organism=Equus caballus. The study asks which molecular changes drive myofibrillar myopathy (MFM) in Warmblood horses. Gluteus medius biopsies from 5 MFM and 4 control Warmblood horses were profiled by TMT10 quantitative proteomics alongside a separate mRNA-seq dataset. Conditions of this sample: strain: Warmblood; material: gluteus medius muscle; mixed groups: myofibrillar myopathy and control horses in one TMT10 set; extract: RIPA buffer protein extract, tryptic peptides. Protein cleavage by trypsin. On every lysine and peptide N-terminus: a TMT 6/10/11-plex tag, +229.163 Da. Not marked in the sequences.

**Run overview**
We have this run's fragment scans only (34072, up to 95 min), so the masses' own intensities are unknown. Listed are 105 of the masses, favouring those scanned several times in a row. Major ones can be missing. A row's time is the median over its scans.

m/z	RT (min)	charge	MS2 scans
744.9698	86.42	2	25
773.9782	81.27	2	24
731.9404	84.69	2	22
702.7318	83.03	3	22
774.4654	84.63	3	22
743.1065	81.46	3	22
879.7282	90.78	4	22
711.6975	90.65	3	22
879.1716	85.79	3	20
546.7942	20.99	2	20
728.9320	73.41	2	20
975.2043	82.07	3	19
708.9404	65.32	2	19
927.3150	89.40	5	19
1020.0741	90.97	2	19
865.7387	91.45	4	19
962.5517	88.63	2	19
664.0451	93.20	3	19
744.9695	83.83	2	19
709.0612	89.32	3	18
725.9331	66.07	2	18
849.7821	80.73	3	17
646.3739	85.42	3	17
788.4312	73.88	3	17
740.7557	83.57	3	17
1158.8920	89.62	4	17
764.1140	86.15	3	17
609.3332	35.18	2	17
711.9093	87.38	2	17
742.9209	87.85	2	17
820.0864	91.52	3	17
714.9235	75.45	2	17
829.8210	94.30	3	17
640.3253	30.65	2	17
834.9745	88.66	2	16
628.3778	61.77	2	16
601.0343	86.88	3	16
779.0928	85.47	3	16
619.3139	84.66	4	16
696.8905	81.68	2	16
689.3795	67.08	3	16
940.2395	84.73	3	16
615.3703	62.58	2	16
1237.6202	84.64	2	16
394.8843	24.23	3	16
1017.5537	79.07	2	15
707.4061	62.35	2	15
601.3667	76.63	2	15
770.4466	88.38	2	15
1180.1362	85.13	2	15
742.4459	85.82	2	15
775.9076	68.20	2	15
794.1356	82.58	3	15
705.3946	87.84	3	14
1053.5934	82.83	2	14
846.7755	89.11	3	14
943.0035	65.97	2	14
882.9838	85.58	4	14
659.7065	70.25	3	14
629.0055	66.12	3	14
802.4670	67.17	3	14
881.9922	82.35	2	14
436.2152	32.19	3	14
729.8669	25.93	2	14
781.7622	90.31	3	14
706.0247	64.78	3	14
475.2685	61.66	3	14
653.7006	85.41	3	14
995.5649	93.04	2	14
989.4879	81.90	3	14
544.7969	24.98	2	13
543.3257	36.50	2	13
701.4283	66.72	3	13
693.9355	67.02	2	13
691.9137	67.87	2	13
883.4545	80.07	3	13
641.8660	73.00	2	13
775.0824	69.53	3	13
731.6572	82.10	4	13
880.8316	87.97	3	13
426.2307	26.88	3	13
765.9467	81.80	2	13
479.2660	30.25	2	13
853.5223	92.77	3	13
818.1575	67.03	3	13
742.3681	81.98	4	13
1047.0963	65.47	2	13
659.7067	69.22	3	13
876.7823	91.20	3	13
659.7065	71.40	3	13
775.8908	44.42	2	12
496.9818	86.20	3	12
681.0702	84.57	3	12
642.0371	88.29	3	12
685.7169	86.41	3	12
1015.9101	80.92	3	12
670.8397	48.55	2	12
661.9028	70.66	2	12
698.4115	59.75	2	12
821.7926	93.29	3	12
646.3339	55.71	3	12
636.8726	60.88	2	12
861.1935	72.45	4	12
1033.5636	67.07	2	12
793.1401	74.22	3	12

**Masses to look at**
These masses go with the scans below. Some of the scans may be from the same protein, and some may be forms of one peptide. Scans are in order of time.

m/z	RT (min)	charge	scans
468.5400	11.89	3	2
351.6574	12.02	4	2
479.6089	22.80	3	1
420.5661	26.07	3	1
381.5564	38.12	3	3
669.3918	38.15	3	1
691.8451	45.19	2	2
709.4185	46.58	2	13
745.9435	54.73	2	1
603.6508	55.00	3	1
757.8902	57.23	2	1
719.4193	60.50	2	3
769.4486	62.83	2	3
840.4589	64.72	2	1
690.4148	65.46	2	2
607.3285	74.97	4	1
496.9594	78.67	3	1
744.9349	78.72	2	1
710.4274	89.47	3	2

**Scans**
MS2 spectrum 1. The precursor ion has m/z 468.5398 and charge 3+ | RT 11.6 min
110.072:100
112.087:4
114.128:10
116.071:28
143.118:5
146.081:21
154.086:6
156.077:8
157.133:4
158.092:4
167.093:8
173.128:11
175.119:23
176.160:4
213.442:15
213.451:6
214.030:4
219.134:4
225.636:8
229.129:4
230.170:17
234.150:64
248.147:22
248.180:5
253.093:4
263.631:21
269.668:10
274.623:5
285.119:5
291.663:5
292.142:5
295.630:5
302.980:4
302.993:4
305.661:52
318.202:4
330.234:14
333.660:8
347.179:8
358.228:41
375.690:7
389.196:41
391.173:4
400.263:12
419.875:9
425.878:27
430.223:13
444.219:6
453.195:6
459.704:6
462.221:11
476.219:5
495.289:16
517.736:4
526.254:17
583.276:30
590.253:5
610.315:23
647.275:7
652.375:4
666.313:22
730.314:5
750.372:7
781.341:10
Best candidate: QHDM[+15.9949]GHM[+15.9949]MR (0.50); or QHDM[+15.9949]GHMM[+15.9949]R (0.50)
Source protein: Fibronectin (FN1, Q28377)
Explained peaks, assuming the first: 175.12 [y1 +R], 453.20 [y3 +M[+15.9949]M], 590.25 [y4 +H], 295.63 [y4^2], 647.28 [y5 +G], 358.23 [b1 +Q], 495.29 [b2 +H], 248.15 [b2^2], 610.32 [b3 +D], 305.66 [b3^2], 476.22 [b6^2 +M[+15.9949]GH], 158.09 [y1-17], 389.20 [y3-64], 526.25 [y4-64], 263.63 [y4-64^2], 583.28 [y5-64], 730.31 [y6-64], 750.37 [b5-64], 330.23 [a1], 110.07 [immonium H], 112.09 [immonium R-17], 230.17 [intact tag]

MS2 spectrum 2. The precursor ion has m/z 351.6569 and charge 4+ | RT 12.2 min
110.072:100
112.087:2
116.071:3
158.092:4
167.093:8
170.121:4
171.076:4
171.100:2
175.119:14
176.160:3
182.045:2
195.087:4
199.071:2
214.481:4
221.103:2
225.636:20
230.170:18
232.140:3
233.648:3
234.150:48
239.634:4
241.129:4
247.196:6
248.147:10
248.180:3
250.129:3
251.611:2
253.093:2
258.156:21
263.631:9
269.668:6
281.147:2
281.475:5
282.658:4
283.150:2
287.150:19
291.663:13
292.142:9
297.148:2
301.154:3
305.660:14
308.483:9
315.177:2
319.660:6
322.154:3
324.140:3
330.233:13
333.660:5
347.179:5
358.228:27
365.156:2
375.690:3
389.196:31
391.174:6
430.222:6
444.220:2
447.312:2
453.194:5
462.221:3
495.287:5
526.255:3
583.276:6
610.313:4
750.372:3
Best candidate: QHDM[+15.9949]GHMM[+15.9949]R (0.85); or QHDM[+15.9949]GHM[+15.9949]MR (0.15)
Source protein: Fibronectin (FN1, Q28377)
Explained peaks, assuming the first: 175.12 [y1 +R], 322.15 [y2 +M[+15.9949]], 453.19 [y3 +M], 324.14 [y5^2 +GH], 358.23 [b1 +Q], 495.29 [b2 +H], 248.15 [b2^2], 610.31 [b3 +D], 305.66 [b3^2], 158.09 [y1-17], 258.16 [y2-64], 389.20 [y3-64], 526.26 [y4-64], 583.28 [y5-64], 292.14 [y5-64^2], 239.63 [b2-17^2], 297.15 [b3-17^2], 750.37 [b5-64], 330.23 [a1], 110.07 [immonium H], 112.09 [immonium R-17], 230.17 [intact tag]

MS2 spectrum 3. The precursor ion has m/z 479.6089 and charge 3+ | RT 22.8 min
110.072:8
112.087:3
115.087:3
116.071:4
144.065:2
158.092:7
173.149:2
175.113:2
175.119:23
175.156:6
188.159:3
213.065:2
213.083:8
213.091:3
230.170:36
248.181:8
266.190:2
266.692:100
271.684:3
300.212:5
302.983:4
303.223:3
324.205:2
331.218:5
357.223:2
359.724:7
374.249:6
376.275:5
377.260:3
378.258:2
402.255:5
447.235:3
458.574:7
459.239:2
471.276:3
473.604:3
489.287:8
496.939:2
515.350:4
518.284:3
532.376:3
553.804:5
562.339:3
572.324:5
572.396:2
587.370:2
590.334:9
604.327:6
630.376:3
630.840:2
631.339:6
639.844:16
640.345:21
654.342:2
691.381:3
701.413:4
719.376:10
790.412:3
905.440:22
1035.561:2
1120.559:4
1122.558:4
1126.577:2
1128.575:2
Best candidate: TASTEADKR (0.99)
Source protein: Thimet oligopeptidase (THOP1, A0A9L0TP23)
Explained peaks: 175.12 [y1 +R], 532.38 [y2 +K], 266.69 [y2^2], 324.21 [y3^2 +D], 359.72 [y4^2 +A], 1035.56 [y7 +STE], 518.28 [y7^2], 553.80 [y8^2 +A], 331.22 [b1 +T], 402.26 [b2 +A], 489.29 [b3 +S], 590.33 [b4 +T], 719.38 [b5 +E], 790.41 [b6 +A], 905.44 [b7 +D], 158.09 [y1-17], 515.35 [y2-17], 630.38 [y3-17], 701.41 [y4-17], 471.28 [b3-18], 572.32 [b4-18], 303.22 [a1], 562.34 [a4], 691.38 [a5], 473.60 [prec-18^3], 112.09 [immonium R-17], 230.17 [intact tag]

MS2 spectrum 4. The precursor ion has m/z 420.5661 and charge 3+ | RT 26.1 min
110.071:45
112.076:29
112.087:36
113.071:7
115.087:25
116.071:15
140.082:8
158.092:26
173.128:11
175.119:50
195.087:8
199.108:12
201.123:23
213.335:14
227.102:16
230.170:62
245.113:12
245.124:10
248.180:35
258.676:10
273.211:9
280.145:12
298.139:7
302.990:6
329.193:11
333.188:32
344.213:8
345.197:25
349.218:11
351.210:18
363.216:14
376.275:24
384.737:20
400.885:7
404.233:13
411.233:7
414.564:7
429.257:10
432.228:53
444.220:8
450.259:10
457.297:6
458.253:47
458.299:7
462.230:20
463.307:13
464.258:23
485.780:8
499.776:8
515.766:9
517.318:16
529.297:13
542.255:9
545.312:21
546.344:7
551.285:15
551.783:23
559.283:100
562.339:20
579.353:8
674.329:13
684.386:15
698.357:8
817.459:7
Best candidate: DSLRPEASR (0.99)
Source protein: Thimet oligopeptidase (THOP1, A0A9L0TP23)
Explained peaks: 175.12 [y1 +R], 333.19 [y3 +AS], 462.23 [y4 +E], 559.28 [y5 +P], 280.15 [y5^2], 458.25 [y8^2 +SLR], 345.20 [b1 +D], 432.23 [b2 +S], 545.31 [b3 +L], 351.21 [b4^2 +R], 464.26 [b6^2 +PE], 499.78 [b7^2 +A], 158.09 [y1-17], 245.12 [y2-17], 444.22 [y4-18], 542.26 [y5-17], 698.36 [y6-17], 684.39 [b4-17], 404.23 [a2], 517.32 [a3], 414.56 [prec-18^3], 173.13 [internal SL-28], 199.11 [internal PE-28], 201.12 [internal SL], 227.10 [internal PE], 298.14 [internal PEA], 112.09 [immonium R-17], 230.17 [intact tag]

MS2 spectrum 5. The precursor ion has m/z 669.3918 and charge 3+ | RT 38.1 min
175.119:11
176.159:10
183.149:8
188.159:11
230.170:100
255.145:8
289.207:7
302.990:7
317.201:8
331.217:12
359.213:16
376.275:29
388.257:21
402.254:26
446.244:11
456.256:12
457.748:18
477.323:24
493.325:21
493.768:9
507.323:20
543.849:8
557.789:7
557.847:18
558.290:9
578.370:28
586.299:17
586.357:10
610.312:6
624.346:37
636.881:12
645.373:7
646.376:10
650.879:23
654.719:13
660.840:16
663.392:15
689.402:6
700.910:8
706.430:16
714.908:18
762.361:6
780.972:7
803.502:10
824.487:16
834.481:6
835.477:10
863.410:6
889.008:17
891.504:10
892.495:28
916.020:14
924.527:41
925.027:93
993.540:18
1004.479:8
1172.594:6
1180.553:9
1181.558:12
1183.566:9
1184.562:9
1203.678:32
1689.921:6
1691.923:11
Best candidate: ESKPLTGEQTTK (0.99)
Source protein: Fibronectin (FN1, Q28377)
Explained peaks: 376.28 [y1 +K], 477.32 [y2 +T], 578.37 [y3 +T], 706.43 [y4 +Q], 835.48 [y5 +E], 892.50 [y6 +G], 993.54 [y7 +T], 1203.68 [y9 +PL], 780.97 [y10^2 +K], 824.49 [y11^2 +S], 359.21 [b1 +E], 446.24 [b2 +S], 803.50 [b3 +K], 402.25 [b3^2], 507.32 [b5^2 +PL], 557.85 [b6^2 +T], 586.36 [b7^2 +G], 650.88 [b8^2 +E], 714.91 [b9^2 +Q], 689.40 [y4-17], 331.22 [a1], 663.39 [prec-18^3], 230.17 [intact tag]
Probable co-eluting peptide: RGSGTPEAEGPLPAPSPR [z=3] - 175.12 [y1], 456.26 [y4], 624.35 [y6], 834.48 [y8], 891.50 [y9]

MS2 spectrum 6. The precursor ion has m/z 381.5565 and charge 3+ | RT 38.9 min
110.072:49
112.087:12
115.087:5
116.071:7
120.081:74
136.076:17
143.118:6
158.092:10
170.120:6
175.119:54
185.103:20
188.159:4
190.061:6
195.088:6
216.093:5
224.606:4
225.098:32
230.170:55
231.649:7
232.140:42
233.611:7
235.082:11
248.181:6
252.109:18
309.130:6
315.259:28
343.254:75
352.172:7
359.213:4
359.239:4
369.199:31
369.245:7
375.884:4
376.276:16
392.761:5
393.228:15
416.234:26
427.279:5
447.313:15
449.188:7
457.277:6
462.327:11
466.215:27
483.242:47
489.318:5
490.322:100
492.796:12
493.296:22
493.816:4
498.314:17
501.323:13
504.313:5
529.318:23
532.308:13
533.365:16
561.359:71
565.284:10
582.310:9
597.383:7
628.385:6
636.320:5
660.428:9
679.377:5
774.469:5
Best candidate: IFAVNHGR (0.99)
Source protein: Fibronectin (FN1, Q28377)
Explained peaks: 175.12 [y1 +R], 232.14 [y2 +G], 369.20 [y3 +H], 185.10 [y3^2], 483.24 [y4 +N], 582.31 [y5 +V], 343.25 [b1 +I], 490.32 [b2 +F], 561.36 [b3 +A], 660.43 [b4 +V], 774.47 [b5 +N], 158.09 [y1-17], 352.17 [y3-17], 466.22 [y4-17], 233.61 [y4-17^2], 565.28 [y5-17], 636.32 [y6-17], 315.26 [a1], 462.33 [a2], 533.37 [a3], 375.88 [prec-17^3], 195.09 [internal HG], 252.11 [internal NH], 309.13 [internal NHG], 110.07 [immonium H], 112.09 [immonium R-17], 120.08 [immonium F], 230.17 [intact tag]

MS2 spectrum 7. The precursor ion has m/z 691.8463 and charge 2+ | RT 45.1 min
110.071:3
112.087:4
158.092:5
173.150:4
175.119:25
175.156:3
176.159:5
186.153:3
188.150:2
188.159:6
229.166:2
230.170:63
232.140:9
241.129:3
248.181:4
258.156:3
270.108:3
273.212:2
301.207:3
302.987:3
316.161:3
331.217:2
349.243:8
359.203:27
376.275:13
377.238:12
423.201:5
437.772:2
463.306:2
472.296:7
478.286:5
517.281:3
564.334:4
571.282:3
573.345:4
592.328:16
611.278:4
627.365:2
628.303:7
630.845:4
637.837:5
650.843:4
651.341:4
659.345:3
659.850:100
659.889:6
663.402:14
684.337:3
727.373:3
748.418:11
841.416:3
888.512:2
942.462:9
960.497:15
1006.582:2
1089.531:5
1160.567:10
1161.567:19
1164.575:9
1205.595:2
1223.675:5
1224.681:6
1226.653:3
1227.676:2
Best candidate: FTNVGPDTM[+15.9949]R (0.99)
Source protein: Fibronectin (FN1, Q28377)
Explained peaks: 175.12 [y1 +R], 423.20 [y3 +TM[+15.9949]], 377.24 [b1 +F], 478.29 [b2 +T], 592.33 [b3 +N], 748.42 [b5 +VG], 960.50 [b7 +PD], 158.09 [y1-17], 258.16 [y2-64], 359.20 [y3-64], 571.28 [y5-64], 628.30 [y6-64], 727.37 [y7-64], 841.42 [y8-64], 942.46 [y9-64], 349.24 [a1], 564.33 [a3], 659.85 [prec-64^2], 112.09 [immonium R-17], 230.17 [intact tag]

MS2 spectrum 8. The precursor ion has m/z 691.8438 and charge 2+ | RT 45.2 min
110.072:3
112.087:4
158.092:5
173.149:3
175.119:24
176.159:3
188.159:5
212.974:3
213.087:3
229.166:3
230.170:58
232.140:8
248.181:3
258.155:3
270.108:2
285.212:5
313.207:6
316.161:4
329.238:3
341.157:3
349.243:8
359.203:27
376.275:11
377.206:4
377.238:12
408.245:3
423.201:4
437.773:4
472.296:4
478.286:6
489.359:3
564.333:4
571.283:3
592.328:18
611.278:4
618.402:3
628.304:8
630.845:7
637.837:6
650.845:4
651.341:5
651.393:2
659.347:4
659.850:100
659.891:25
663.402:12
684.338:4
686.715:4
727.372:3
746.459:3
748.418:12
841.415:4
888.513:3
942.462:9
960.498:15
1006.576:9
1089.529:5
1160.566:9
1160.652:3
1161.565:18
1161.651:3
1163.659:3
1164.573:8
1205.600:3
The same precursor as scan 7 and at about the same time. Shared peaks include scan 7's b1, b2, b3, b5, b7, y1 and y3.
Best candidate: FTNVGPDTM[+15.9949]R (0.99)
Source protein: Fibronectin (FN1, Q28377)
Explained peaks: 175.12 [y1 +R], 423.20 [y3 +TM[+15.9949]], 377.24 [b1 +F], 478.29 [b2 +T], 592.33 [b3 +N], 748.42 [b5 +VG], 960.50 [b7 +PD], 158.09 [y1-17], 258.16 [y2-64], 359.20 [y3-64], 571.28 [y5-64], 628.30 [y6-64], 727.37 [y7-64], 841.42 [y8-64], 942.46 [y9-64], 349.24 [a1], 564.33 [a3], 659.85 [prec-64^2], 112.09 [immonium R-17], 230.17 [intact tag]

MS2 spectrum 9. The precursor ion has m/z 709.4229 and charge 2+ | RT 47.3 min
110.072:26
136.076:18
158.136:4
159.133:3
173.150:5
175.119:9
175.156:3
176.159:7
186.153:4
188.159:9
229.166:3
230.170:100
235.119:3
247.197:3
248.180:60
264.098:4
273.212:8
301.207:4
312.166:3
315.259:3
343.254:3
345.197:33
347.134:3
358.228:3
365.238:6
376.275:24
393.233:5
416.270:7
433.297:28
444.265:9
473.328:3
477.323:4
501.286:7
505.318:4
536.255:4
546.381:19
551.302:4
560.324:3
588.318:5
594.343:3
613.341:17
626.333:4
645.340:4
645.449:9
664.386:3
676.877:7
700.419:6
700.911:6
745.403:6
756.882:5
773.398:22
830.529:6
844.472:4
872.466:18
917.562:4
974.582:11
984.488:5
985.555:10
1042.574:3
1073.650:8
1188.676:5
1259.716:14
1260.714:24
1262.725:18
Best candidate: DVGSGQVIGK (0.99)
Source protein: Thimet oligopeptidase (THOP1, A0A9L0TP23)
Explained peaks: 376.28 [y1 +K], 433.30 [y2 +G], 546.38 [y3 +I], 645.45 [y4 +V], 830.53 [y6 +GQ], 917.56 [y7 +S], 974.58 [y8 +G], 1073.65 [y9 +V], 345.20 [b1 +D], 444.27 [b2 +V], 501.29 [b3 +G], 588.32 [b4 +S], 645.34 [b5 +G], 773.40 [b6 +Q], 872.47 [b7 +V], 985.56 [b8 +I], 1042.57 [b9 +G], 416.27 [a2], 560.32 [a4], 745.40 [a6], 844.47 [a7], 700.42 [prec-18^2], 700.91 [prec-17^2], 230.17 [intact tag]

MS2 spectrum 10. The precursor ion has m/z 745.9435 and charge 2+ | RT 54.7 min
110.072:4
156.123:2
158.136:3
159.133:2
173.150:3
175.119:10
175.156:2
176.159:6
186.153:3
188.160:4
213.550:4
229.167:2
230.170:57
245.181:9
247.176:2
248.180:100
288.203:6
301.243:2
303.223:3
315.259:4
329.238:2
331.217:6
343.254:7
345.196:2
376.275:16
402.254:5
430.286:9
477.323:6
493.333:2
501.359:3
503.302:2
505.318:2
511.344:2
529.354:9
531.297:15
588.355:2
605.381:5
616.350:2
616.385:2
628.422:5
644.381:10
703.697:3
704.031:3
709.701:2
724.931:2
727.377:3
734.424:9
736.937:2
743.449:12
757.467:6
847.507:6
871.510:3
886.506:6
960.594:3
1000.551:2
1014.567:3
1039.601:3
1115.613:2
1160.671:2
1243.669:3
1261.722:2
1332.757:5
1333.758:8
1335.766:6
Best candidate: TAELIEQTK (0.99)
Source protein: Thimet oligopeptidase (THOP1, A0A9L0TP23)
Explained peaks: 376.28 [y1 +K], 477.32 [y2 +T], 605.38 [y3 +Q], 734.42 [y4 +E], 847.51 [y5 +I], 960.59 [y6 +L], 1160.67 [y8 +AE], 331.22 [b1 +T], 402.25 [b2 +A], 531.30 [b3 +E], 644.38 [b4 +L], 757.47 [b5 +I], 886.51 [b6 +E], 1014.57 [b7 +Q], 1115.61 [b8 +T], 588.36 [y3-17], 303.22 [a1], 503.30 [a3], 616.39 [a4], 736.94 [prec-18^2], 230.17 [intact tag]

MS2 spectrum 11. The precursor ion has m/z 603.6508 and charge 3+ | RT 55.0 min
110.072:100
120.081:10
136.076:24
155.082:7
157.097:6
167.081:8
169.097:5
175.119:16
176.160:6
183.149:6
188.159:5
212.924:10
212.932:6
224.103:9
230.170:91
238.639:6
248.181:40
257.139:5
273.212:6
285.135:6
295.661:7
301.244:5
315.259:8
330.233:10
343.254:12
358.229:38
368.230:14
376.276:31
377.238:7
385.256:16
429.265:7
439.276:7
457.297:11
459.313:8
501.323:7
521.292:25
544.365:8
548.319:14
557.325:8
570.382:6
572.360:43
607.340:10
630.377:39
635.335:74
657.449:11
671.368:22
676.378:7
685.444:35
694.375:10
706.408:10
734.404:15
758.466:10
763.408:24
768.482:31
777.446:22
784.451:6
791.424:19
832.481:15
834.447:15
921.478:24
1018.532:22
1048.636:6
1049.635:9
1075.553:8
Best candidate: QYNVGPSASQYPLR (0.99)
Source protein: Fibronectin (FN1, Q28377)
Explained peaks: 175.12 [y1 +R], 385.26 [y3 +PL], 548.32 [y4 +Y], 676.38 [y5 +Q], 763.41 [y6 +S], 834.45 [y7 +A], 921.48 [y8 +S], 1018.53 [y9 +P], 1075.55 [y10 +G], 358.23 [b1 +Q], 521.29 [b2 +Y], 635.34 [b3 +N], 734.40 [b4 +V], 791.42 [b5 +G], 368.23 [y3-17], 330.23 [a1], 607.34 [a3], 706.41 [a4], 136.08 [immonium Y], 230.17 [intact tag]

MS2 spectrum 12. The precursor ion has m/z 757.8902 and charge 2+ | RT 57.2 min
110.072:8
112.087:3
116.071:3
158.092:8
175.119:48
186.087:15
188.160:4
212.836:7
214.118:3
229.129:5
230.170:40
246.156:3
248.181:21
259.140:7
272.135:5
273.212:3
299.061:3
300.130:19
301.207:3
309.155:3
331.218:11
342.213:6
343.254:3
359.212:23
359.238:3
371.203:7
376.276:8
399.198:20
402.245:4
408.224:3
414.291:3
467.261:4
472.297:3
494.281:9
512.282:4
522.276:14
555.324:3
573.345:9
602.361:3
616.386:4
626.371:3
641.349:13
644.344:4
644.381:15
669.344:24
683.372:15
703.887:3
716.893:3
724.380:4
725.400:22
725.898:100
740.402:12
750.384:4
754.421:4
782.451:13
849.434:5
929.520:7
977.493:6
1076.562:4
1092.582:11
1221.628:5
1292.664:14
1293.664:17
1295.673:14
Best candidate: EYFPM[+15.9949]QVVTR (0.99)
Source protein: Thimet oligopeptidase (THOP1, A0A9L0TP23)
Explained peaks: 175.12 [y1 +R], 602.36 [y5], 359.21 [b1 +E], 522.28 [b2 +Y], 669.34 [b3 +F], 158.09 [y1-17], 259.14 [y2-17], 782.45 [y7-64], 929.52 [y8-64], 1092.58 [y9-64], 849.43 [b5-64], 977.49 [b6-64], 1076.56 [b7-64], 1221.63 [b8-18], 331.22 [a1], 494.28 [a2], 641.35 [a3], 725.90 [prec-64^2], 112.09 [immonium R-17], 230.17 [intact tag]

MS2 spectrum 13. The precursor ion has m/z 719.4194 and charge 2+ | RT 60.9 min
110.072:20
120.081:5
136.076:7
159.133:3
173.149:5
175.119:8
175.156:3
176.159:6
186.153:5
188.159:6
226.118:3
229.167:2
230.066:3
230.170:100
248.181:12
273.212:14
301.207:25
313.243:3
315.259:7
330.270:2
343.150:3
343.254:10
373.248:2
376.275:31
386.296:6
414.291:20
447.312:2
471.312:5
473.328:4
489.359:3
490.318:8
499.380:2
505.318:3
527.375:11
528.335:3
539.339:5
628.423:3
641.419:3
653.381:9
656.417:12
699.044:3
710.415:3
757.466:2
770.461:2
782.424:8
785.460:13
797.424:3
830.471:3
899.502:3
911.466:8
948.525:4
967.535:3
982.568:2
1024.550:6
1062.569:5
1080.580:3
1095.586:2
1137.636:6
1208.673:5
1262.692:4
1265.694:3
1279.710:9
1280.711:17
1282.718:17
Best candidate: ALLEEYNK (0.99)
Source protein: Dynactin subunit 3 (DCTN3, F6ZVN7)
Explained peaks: 376.28 [y1 +K], 490.32 [y2 +N], 653.38 [y3 +Y], 782.42 [y4 +E], 911.47 [y5 +E], 1024.55 [y6 +L], 1137.64 [y7 +L], 301.21 [b1 +A], 414.29 [b2 +L], 527.38 [b3 +L], 656.42 [b4 +E], 785.46 [b5 +E], 948.53 [b6 +Y], 1062.57 [b7 +N], 273.21 [a1], 386.30 [a2], 499.38 [a3], 628.42 [a4], 757.47 [a5], 710.42 [prec-18^2], 136.08 [immonium Y], 230.17 [intact tag]

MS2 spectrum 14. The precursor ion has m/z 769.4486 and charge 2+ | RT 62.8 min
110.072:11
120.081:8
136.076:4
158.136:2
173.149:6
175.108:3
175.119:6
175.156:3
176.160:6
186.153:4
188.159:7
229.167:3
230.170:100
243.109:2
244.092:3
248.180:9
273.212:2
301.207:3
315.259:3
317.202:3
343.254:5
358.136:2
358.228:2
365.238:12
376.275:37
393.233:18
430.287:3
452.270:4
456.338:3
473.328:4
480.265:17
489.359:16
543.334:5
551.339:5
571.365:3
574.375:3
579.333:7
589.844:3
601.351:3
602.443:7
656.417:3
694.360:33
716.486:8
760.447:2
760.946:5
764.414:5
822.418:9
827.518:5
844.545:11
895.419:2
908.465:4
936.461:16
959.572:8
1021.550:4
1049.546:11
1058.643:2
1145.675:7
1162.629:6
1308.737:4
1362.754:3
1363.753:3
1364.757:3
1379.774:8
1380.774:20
Best candidate: YSVDQNLLK (0.99)
Source protein: Thimet oligopeptidase (THOP1, A0A9L0TP23)
Explained peaks: 376.28 [y1 +K], 489.36 [y2 +L], 602.44 [y3 +L], 716.49 [y4 +N], 844.55 [y5 +Q], 959.57 [y6 +D], 1058.64 [y7 +V], 1145.68 [y8 +S], 393.23 [b1 +Y], 480.27 [b2 +S], 579.33 [b3 +V], 694.36 [b4 +D], 822.42 [b5 +Q], 936.46 [b6 +N], 1049.55 [b7 +L], 1162.63 [b8 +L], 827.52 [y5-17], 365.24 [a1], 452.27 [a2], 551.34 [a3], 908.47 [a6], 1021.55 [a7], 760.45 [prec-18^2], 760.95 [prec-17^2], 243.11 [internal QN], 244.09 [internal DQ], 358.14 [internal DQN], 136.08 [immonium Y], 230.17 [intact tag]

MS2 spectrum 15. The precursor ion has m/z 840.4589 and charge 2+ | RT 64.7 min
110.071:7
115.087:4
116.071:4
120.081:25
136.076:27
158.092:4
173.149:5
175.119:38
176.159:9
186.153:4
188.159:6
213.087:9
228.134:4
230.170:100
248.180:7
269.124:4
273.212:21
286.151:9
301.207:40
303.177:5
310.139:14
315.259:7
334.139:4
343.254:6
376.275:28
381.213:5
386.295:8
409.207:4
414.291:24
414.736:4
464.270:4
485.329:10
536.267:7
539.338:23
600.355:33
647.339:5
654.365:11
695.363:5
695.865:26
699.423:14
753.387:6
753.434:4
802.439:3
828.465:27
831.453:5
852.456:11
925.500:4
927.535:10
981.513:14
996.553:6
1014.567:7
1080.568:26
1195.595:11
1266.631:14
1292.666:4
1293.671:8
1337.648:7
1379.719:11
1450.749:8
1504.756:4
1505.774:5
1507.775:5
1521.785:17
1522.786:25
Best candidate: ALADVEVSYTVQR (0.99)
Source protein: Thimet oligopeptidase (THOP1, A0A9L0TP23)
Explained peaks: 175.12 [y1 +R], 303.18 [y2 +Q], 753.39 [y6], 852.46 [y7 +V], 1080.57 [y9 +VE], 1195.60 [y10 +D], 1266.63 [y11 +A], 1379.72 [y12 +L], 301.21 [b1 +A], 414.29 [b2 +L], 485.33 [b3 +A], 600.36 [b4 +D], 699.42 [b5 +V], 828.47 [b6 +E], 927.54 [b7 +V], 1014.57 [b8 +S], 158.09 [y1-17], 286.15 [y2-17], 996.55 [b8-18], 273.21 [a1], 386.30 [a2], 831.45 [prec-18^2], 228.13 [internal VQ], 136.08 [immonium Y], 230.17 [intact tag]

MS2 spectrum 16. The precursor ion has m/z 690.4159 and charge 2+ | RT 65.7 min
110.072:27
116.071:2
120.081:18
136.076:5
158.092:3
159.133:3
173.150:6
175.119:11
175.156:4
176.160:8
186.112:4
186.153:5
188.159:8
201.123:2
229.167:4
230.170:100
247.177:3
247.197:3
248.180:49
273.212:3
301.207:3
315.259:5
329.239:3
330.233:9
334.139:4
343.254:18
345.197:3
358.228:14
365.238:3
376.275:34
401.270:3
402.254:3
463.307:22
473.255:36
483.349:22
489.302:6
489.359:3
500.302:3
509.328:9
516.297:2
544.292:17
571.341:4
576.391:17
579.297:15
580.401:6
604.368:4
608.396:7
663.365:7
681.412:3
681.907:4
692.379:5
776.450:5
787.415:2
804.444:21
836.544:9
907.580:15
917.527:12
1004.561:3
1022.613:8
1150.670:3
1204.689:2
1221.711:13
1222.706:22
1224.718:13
Best candidate: QDAFLLSK (0.99)
Source protein: Thimet oligopeptidase (THOP1, A0A9L0TP23)
Explained peaks: 376.28 [y1 +K], 463.31 [y2 +S], 576.39 [y3 +L], 836.54 [y5 +FL], 907.58 [y6 +A], 1022.61 [y7 +D], 358.23 [b1 +Q], 473.26 [b2 +D], 544.29 [b3 +A], 804.44 [b5 +FL], 917.53 [b6 +L], 1004.56 [b7 +S], 787.42 [b5-17], 330.23 [a1], 516.30 [a3], 776.45 [a5], 681.41 [prec-18^2], 681.91 [prec-17^2], 334.14 [internal DAF], 120.08 [immonium F], 230.17 [intact tag]

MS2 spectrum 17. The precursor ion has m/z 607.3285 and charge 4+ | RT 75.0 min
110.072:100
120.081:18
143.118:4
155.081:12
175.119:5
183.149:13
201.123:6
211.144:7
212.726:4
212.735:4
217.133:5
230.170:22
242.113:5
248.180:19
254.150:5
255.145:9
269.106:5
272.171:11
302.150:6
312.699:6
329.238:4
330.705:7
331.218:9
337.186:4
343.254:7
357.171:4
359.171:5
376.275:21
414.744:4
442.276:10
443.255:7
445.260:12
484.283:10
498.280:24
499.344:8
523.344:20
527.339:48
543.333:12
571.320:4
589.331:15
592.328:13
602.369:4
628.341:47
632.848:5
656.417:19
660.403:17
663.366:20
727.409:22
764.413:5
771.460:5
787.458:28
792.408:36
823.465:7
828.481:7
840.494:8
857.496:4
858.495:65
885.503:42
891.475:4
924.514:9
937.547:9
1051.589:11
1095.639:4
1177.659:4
Best candidate: NTFAEVTGLSPGVTYHFK (0.98)
Source protein: Fibronectin (FN1, Q28377)
Explained peaks: 376.28 [y1 +K], 523.34 [y2 +F], 660.40 [y3 +H], 330.71 [y3^2], 823.47 [y4 +Y], 924.51 [y5 +T], 1177.66 [y8 +PGV], 589.33 [y8^2], 632.85 [y9^2 +S], 445.26 [b2 +NT], 592.33 [b3 +F], 663.37 [b4 +A], 792.41 [b5 +E], 891.48 [b6 +V], 764.41 [a5], 242.11 [internal SPG], 254.15 [internal PGV], 110.07 [immonium H], 120.08 [immonium F], 230.17 [intact tag]
Probable co-eluting peptide: TPVPFGGPLVGEAVPR [z=3] - 175.12 [y1], 272.17 [y2], 442.28 [y4], 527.34 [b3], 571.32 [y5], 628.34 [y6], 727.41 [y7], 771.46 [b5], 828.48 [b6], 840.49 [y8], 885.50 [b7], 937.55 [y9], 1051.59 [y11], 1095.64 [b9]

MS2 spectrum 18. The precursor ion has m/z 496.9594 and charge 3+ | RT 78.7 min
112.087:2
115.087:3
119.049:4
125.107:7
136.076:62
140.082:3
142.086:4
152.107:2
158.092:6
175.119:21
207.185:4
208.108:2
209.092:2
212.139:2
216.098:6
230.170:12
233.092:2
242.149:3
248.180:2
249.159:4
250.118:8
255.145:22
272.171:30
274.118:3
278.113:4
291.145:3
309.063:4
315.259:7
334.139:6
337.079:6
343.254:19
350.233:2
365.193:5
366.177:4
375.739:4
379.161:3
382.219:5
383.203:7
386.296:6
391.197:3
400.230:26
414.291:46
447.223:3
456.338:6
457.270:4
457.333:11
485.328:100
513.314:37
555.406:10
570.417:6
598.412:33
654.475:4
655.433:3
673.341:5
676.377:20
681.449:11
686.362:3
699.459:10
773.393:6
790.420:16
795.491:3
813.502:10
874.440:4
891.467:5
Best candidate: LAALTNYLQPR (0.99)
Source protein: Transport and golgi organization 2 homolog (TANGO2, H9GZU4)
Explained peaks: 175.12 [y1 +R], 272.17 [y2 +P], 400.23 [y3 +Q], 513.31 [y4 +L], 676.38 [y5 +Y], 790.42 [y6 +N], 891.47 [y7 +T], 343.25 [b1 +L], 414.29 [b2 +A], 485.33 [b3 +A], 598.41 [b4 +L], 699.46 [b5 +T], 813.50 [b6 +N], 158.09 [y1-17], 255.15 [y2-17], 382.22 [y3-18], 383.20 [y3-17], 773.39 [y6-17], 874.44 [y7-17], 681.45 [b5-18], 795.49 [b6-18], 315.26 [a1], 386.30 [a2], 457.33 [a3], 570.42 [a4], 216.10 [internal TN], 242.15 [internal LQ], 250.12 [internal NY-28], 278.11 [internal NY], 379.16 [internal TNY], 391.20 [internal NYL], 112.09 [immonium R-17], 136.08 [immonium Y], 230.17 [intact tag]

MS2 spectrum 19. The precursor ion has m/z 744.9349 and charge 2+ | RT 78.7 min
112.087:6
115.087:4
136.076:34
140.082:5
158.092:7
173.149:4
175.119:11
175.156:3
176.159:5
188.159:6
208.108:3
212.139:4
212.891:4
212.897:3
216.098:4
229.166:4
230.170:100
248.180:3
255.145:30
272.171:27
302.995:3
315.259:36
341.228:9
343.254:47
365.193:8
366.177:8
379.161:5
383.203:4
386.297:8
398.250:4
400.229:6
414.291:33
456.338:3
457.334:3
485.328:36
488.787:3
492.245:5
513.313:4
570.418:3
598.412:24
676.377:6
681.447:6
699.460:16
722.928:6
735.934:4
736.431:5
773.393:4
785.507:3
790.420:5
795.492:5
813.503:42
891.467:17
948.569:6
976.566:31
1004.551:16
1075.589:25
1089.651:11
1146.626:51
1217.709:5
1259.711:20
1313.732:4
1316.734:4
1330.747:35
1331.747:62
Same neutral mass as scan 18, at another charge and at about the same time. Shared peaks include scan 18's b6, y1, y2, y3, y4, y5, y6 and y7.
Best candidate: LAALTNYLQPR (0.99)
Source protein: Transport and golgi organization 2 homolog (TANGO2, H9GZU4)
Explained peaks: 175.12 [y1 +R], 272.17 [y2 +P], 400.23 [y3 +Q], 513.31 [y4 +L], 676.38 [y5 +Y], 790.42 [y6 +N], 891.47 [y7 +T], 1004.55 [y8 +L], 1075.59 [y9 +A], 1146.63 [y10 +A], 343.25 [b1 +L], 414.29 [b2 +A], 485.33 [b3 +A], 598.41 [b4 +L], 699.46 [b5 +T], 813.50 [b6 +N], 976.57 [b7 +Y], 1089.65 [b8 +L], 1217.71 [b9 +Q], 158.09 [y1-17], 255.15 [y2-17], 383.20 [y3-17], 773.39 [y6-17], 681.45 [b5-18], 795.49 [b6-18], 315.26 [a1], 386.30 [a2], 457.33 [a3], 570.42 [a4], 785.51 [a6], 948.57 [a7], 735.93 [prec-18^2], 736.43 [prec-17^2], 216.10 [internal TN], 379.16 [internal TNY], 492.25 [internal LTNY], 112.09 [immonium R-17], 136.08 [immonium Y], 230.17 [intact tag]

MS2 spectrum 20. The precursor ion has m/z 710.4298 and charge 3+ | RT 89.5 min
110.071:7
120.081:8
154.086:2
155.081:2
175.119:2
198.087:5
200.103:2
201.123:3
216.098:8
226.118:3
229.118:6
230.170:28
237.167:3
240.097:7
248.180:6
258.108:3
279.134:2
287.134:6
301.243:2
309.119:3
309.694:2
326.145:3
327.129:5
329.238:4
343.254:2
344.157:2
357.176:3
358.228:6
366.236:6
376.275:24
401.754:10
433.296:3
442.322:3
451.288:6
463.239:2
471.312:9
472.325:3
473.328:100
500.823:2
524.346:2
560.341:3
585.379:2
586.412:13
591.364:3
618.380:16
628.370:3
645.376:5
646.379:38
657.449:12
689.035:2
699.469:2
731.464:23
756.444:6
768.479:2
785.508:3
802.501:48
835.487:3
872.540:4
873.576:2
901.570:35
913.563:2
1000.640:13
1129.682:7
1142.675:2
Best candidate: QLFLAVVEQSQALPK (0.99)
Source protein: Transport and golgi organization 2 homolog (TANGO2, H9GZU4)
Explained peaks: 376.28 [y1 +K], 473.33 [y2 +P], 237.17 [y2^2], 586.41 [y3 +L], 657.45 [y4 +A], 785.51 [y5 +Q], 872.54 [y6 +S], 358.23 [b1 +Q], 471.31 [b2 +L], 618.38 [b3 +F], 731.46 [b4 +L], 802.50 [b5 +A], 901.57 [b6 +V], 1000.64 [b7 +V], 1129.68 [b8 +E], 768.48 [y5-17], 873.58 [a6], 198.09 [internal QS-18], 200.10 [internal QA], 201.12 [internal VE-28], 216.10 [internal QS], 229.12 [internal VE], 240.10 [internal EQ-18], 258.11 [internal EQ], 287.13 [internal SQA], 326.15 [internal QSQ-18], 344.16 [internal QSQ], 357.18 [internal VEQ], 120.08 [immonium F], 230.17 [intact tag]

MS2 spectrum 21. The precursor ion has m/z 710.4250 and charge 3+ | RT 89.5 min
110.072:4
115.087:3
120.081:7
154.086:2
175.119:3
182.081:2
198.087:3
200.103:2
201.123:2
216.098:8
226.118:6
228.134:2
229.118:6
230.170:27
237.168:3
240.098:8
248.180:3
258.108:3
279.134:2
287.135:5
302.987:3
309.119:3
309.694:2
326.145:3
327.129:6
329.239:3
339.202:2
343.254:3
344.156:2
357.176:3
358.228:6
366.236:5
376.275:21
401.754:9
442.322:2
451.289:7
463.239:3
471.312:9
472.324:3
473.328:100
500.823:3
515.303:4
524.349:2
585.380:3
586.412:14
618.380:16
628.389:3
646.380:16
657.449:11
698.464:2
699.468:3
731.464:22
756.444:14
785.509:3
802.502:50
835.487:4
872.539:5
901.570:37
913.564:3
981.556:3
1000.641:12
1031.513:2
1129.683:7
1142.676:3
Same precursor as scan 20 and at about the same time. Recurring here: scan 20's b8, y1, y2, y2^2, y3, y4, y5 and y6.
Best candidate: QLFLAVVEQSQALPK (0.99)
Source protein: Transport and golgi organization 2 homolog (TANGO2, H9GZU4)
Explained peaks: 376.28 [y1 +K], 473.33 [y2 +P], 237.17 [y2^2], 586.41 [y3 +L], 657.45 [y4 +A], 785.51 [y5 +Q], 872.54 [y6 +S], 358.23 [b1 +Q], 471.31 [b2 +L], 618.38 [b3 +F], 731.46 [b4 +L], 802.50 [b5 +A], 901.57 [b6 +V], 1000.64 [b7 +V], 1129.68 [b8 +E], 198.09 [internal QS-18], 200.10 [internal QA], 201.12 [internal VE-28], 216.10 [internal QS], 229.12 [internal VE], 240.10 [internal EQ-18], 258.11 [internal EQ], 287.14 [internal SQA], 326.15 [internal QSQ-18], 344.16 [internal QSQ], 357.18 [internal VEQ], 120.08 [immonium F], 230.17 [intact tag]

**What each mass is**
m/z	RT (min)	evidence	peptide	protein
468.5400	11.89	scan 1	QHDM[+15.9949]GHM[+15.9949]MR (site uncertain)	FN1
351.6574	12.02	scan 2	QHDM[+15.9949]GHMM[+15.9949]R (site uncertain)	FN1
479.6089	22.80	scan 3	TASTEADKR	THOP1
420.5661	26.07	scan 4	DSLRPEASR	THOP1
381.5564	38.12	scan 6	IFAVNHGR	FN1
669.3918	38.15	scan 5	ESKPLTGEQTTK	FN1
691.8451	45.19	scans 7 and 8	FTNVGPDTM[+15.9949]R	FN1
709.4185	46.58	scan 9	DVGSGQVIGK	THOP1
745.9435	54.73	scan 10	TAELIEQTK	THOP1
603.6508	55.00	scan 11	QYNVGPSASQYPLR	FN1
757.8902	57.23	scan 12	EYFPM[+15.9949]QVVTR	THOP1
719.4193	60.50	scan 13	ALLEEYNK	DCTN3
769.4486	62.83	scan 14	YSVDQNLLK	THOP1
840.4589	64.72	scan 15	ALADVEVSYTVQR	THOP1
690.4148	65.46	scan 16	QDAFLLSK	THOP1
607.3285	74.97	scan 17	NTFAEVTGLSPGVTYHFK	FN1
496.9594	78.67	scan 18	LAALTNYLQPR	TANGO2
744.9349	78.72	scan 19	LAALTNYLQPR	TANGO2
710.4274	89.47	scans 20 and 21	QLFLAVVEQSQALPK	TANGO2

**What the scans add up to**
- Scans 1, 2, 5, 6, 7, 8, 11 and 17: 6 peptides of Fibronectin (FN1, Q28377). These scans cover residues 487-495, 959-996, 1041-1054 and 1366-1375 of its 2477 residues.
- Scans 3, 4, 9, 10, 12, 14, 15 and 16: 8 peptides of Thimet oligopeptidase (THOP1, A0A9L0TP23). These scans cover residues 69-77, 99-111, 128-136, 164-172, 381-399, 433-442 and 700-707 of its 719 residues.
- Scans 18, 19, 20 and 21: 2 peptides of Transport and golgi organization 2 homolog (TANGO2, H9GZU4). These scans cover residues 123-133 and 225-239 of its 329 residues.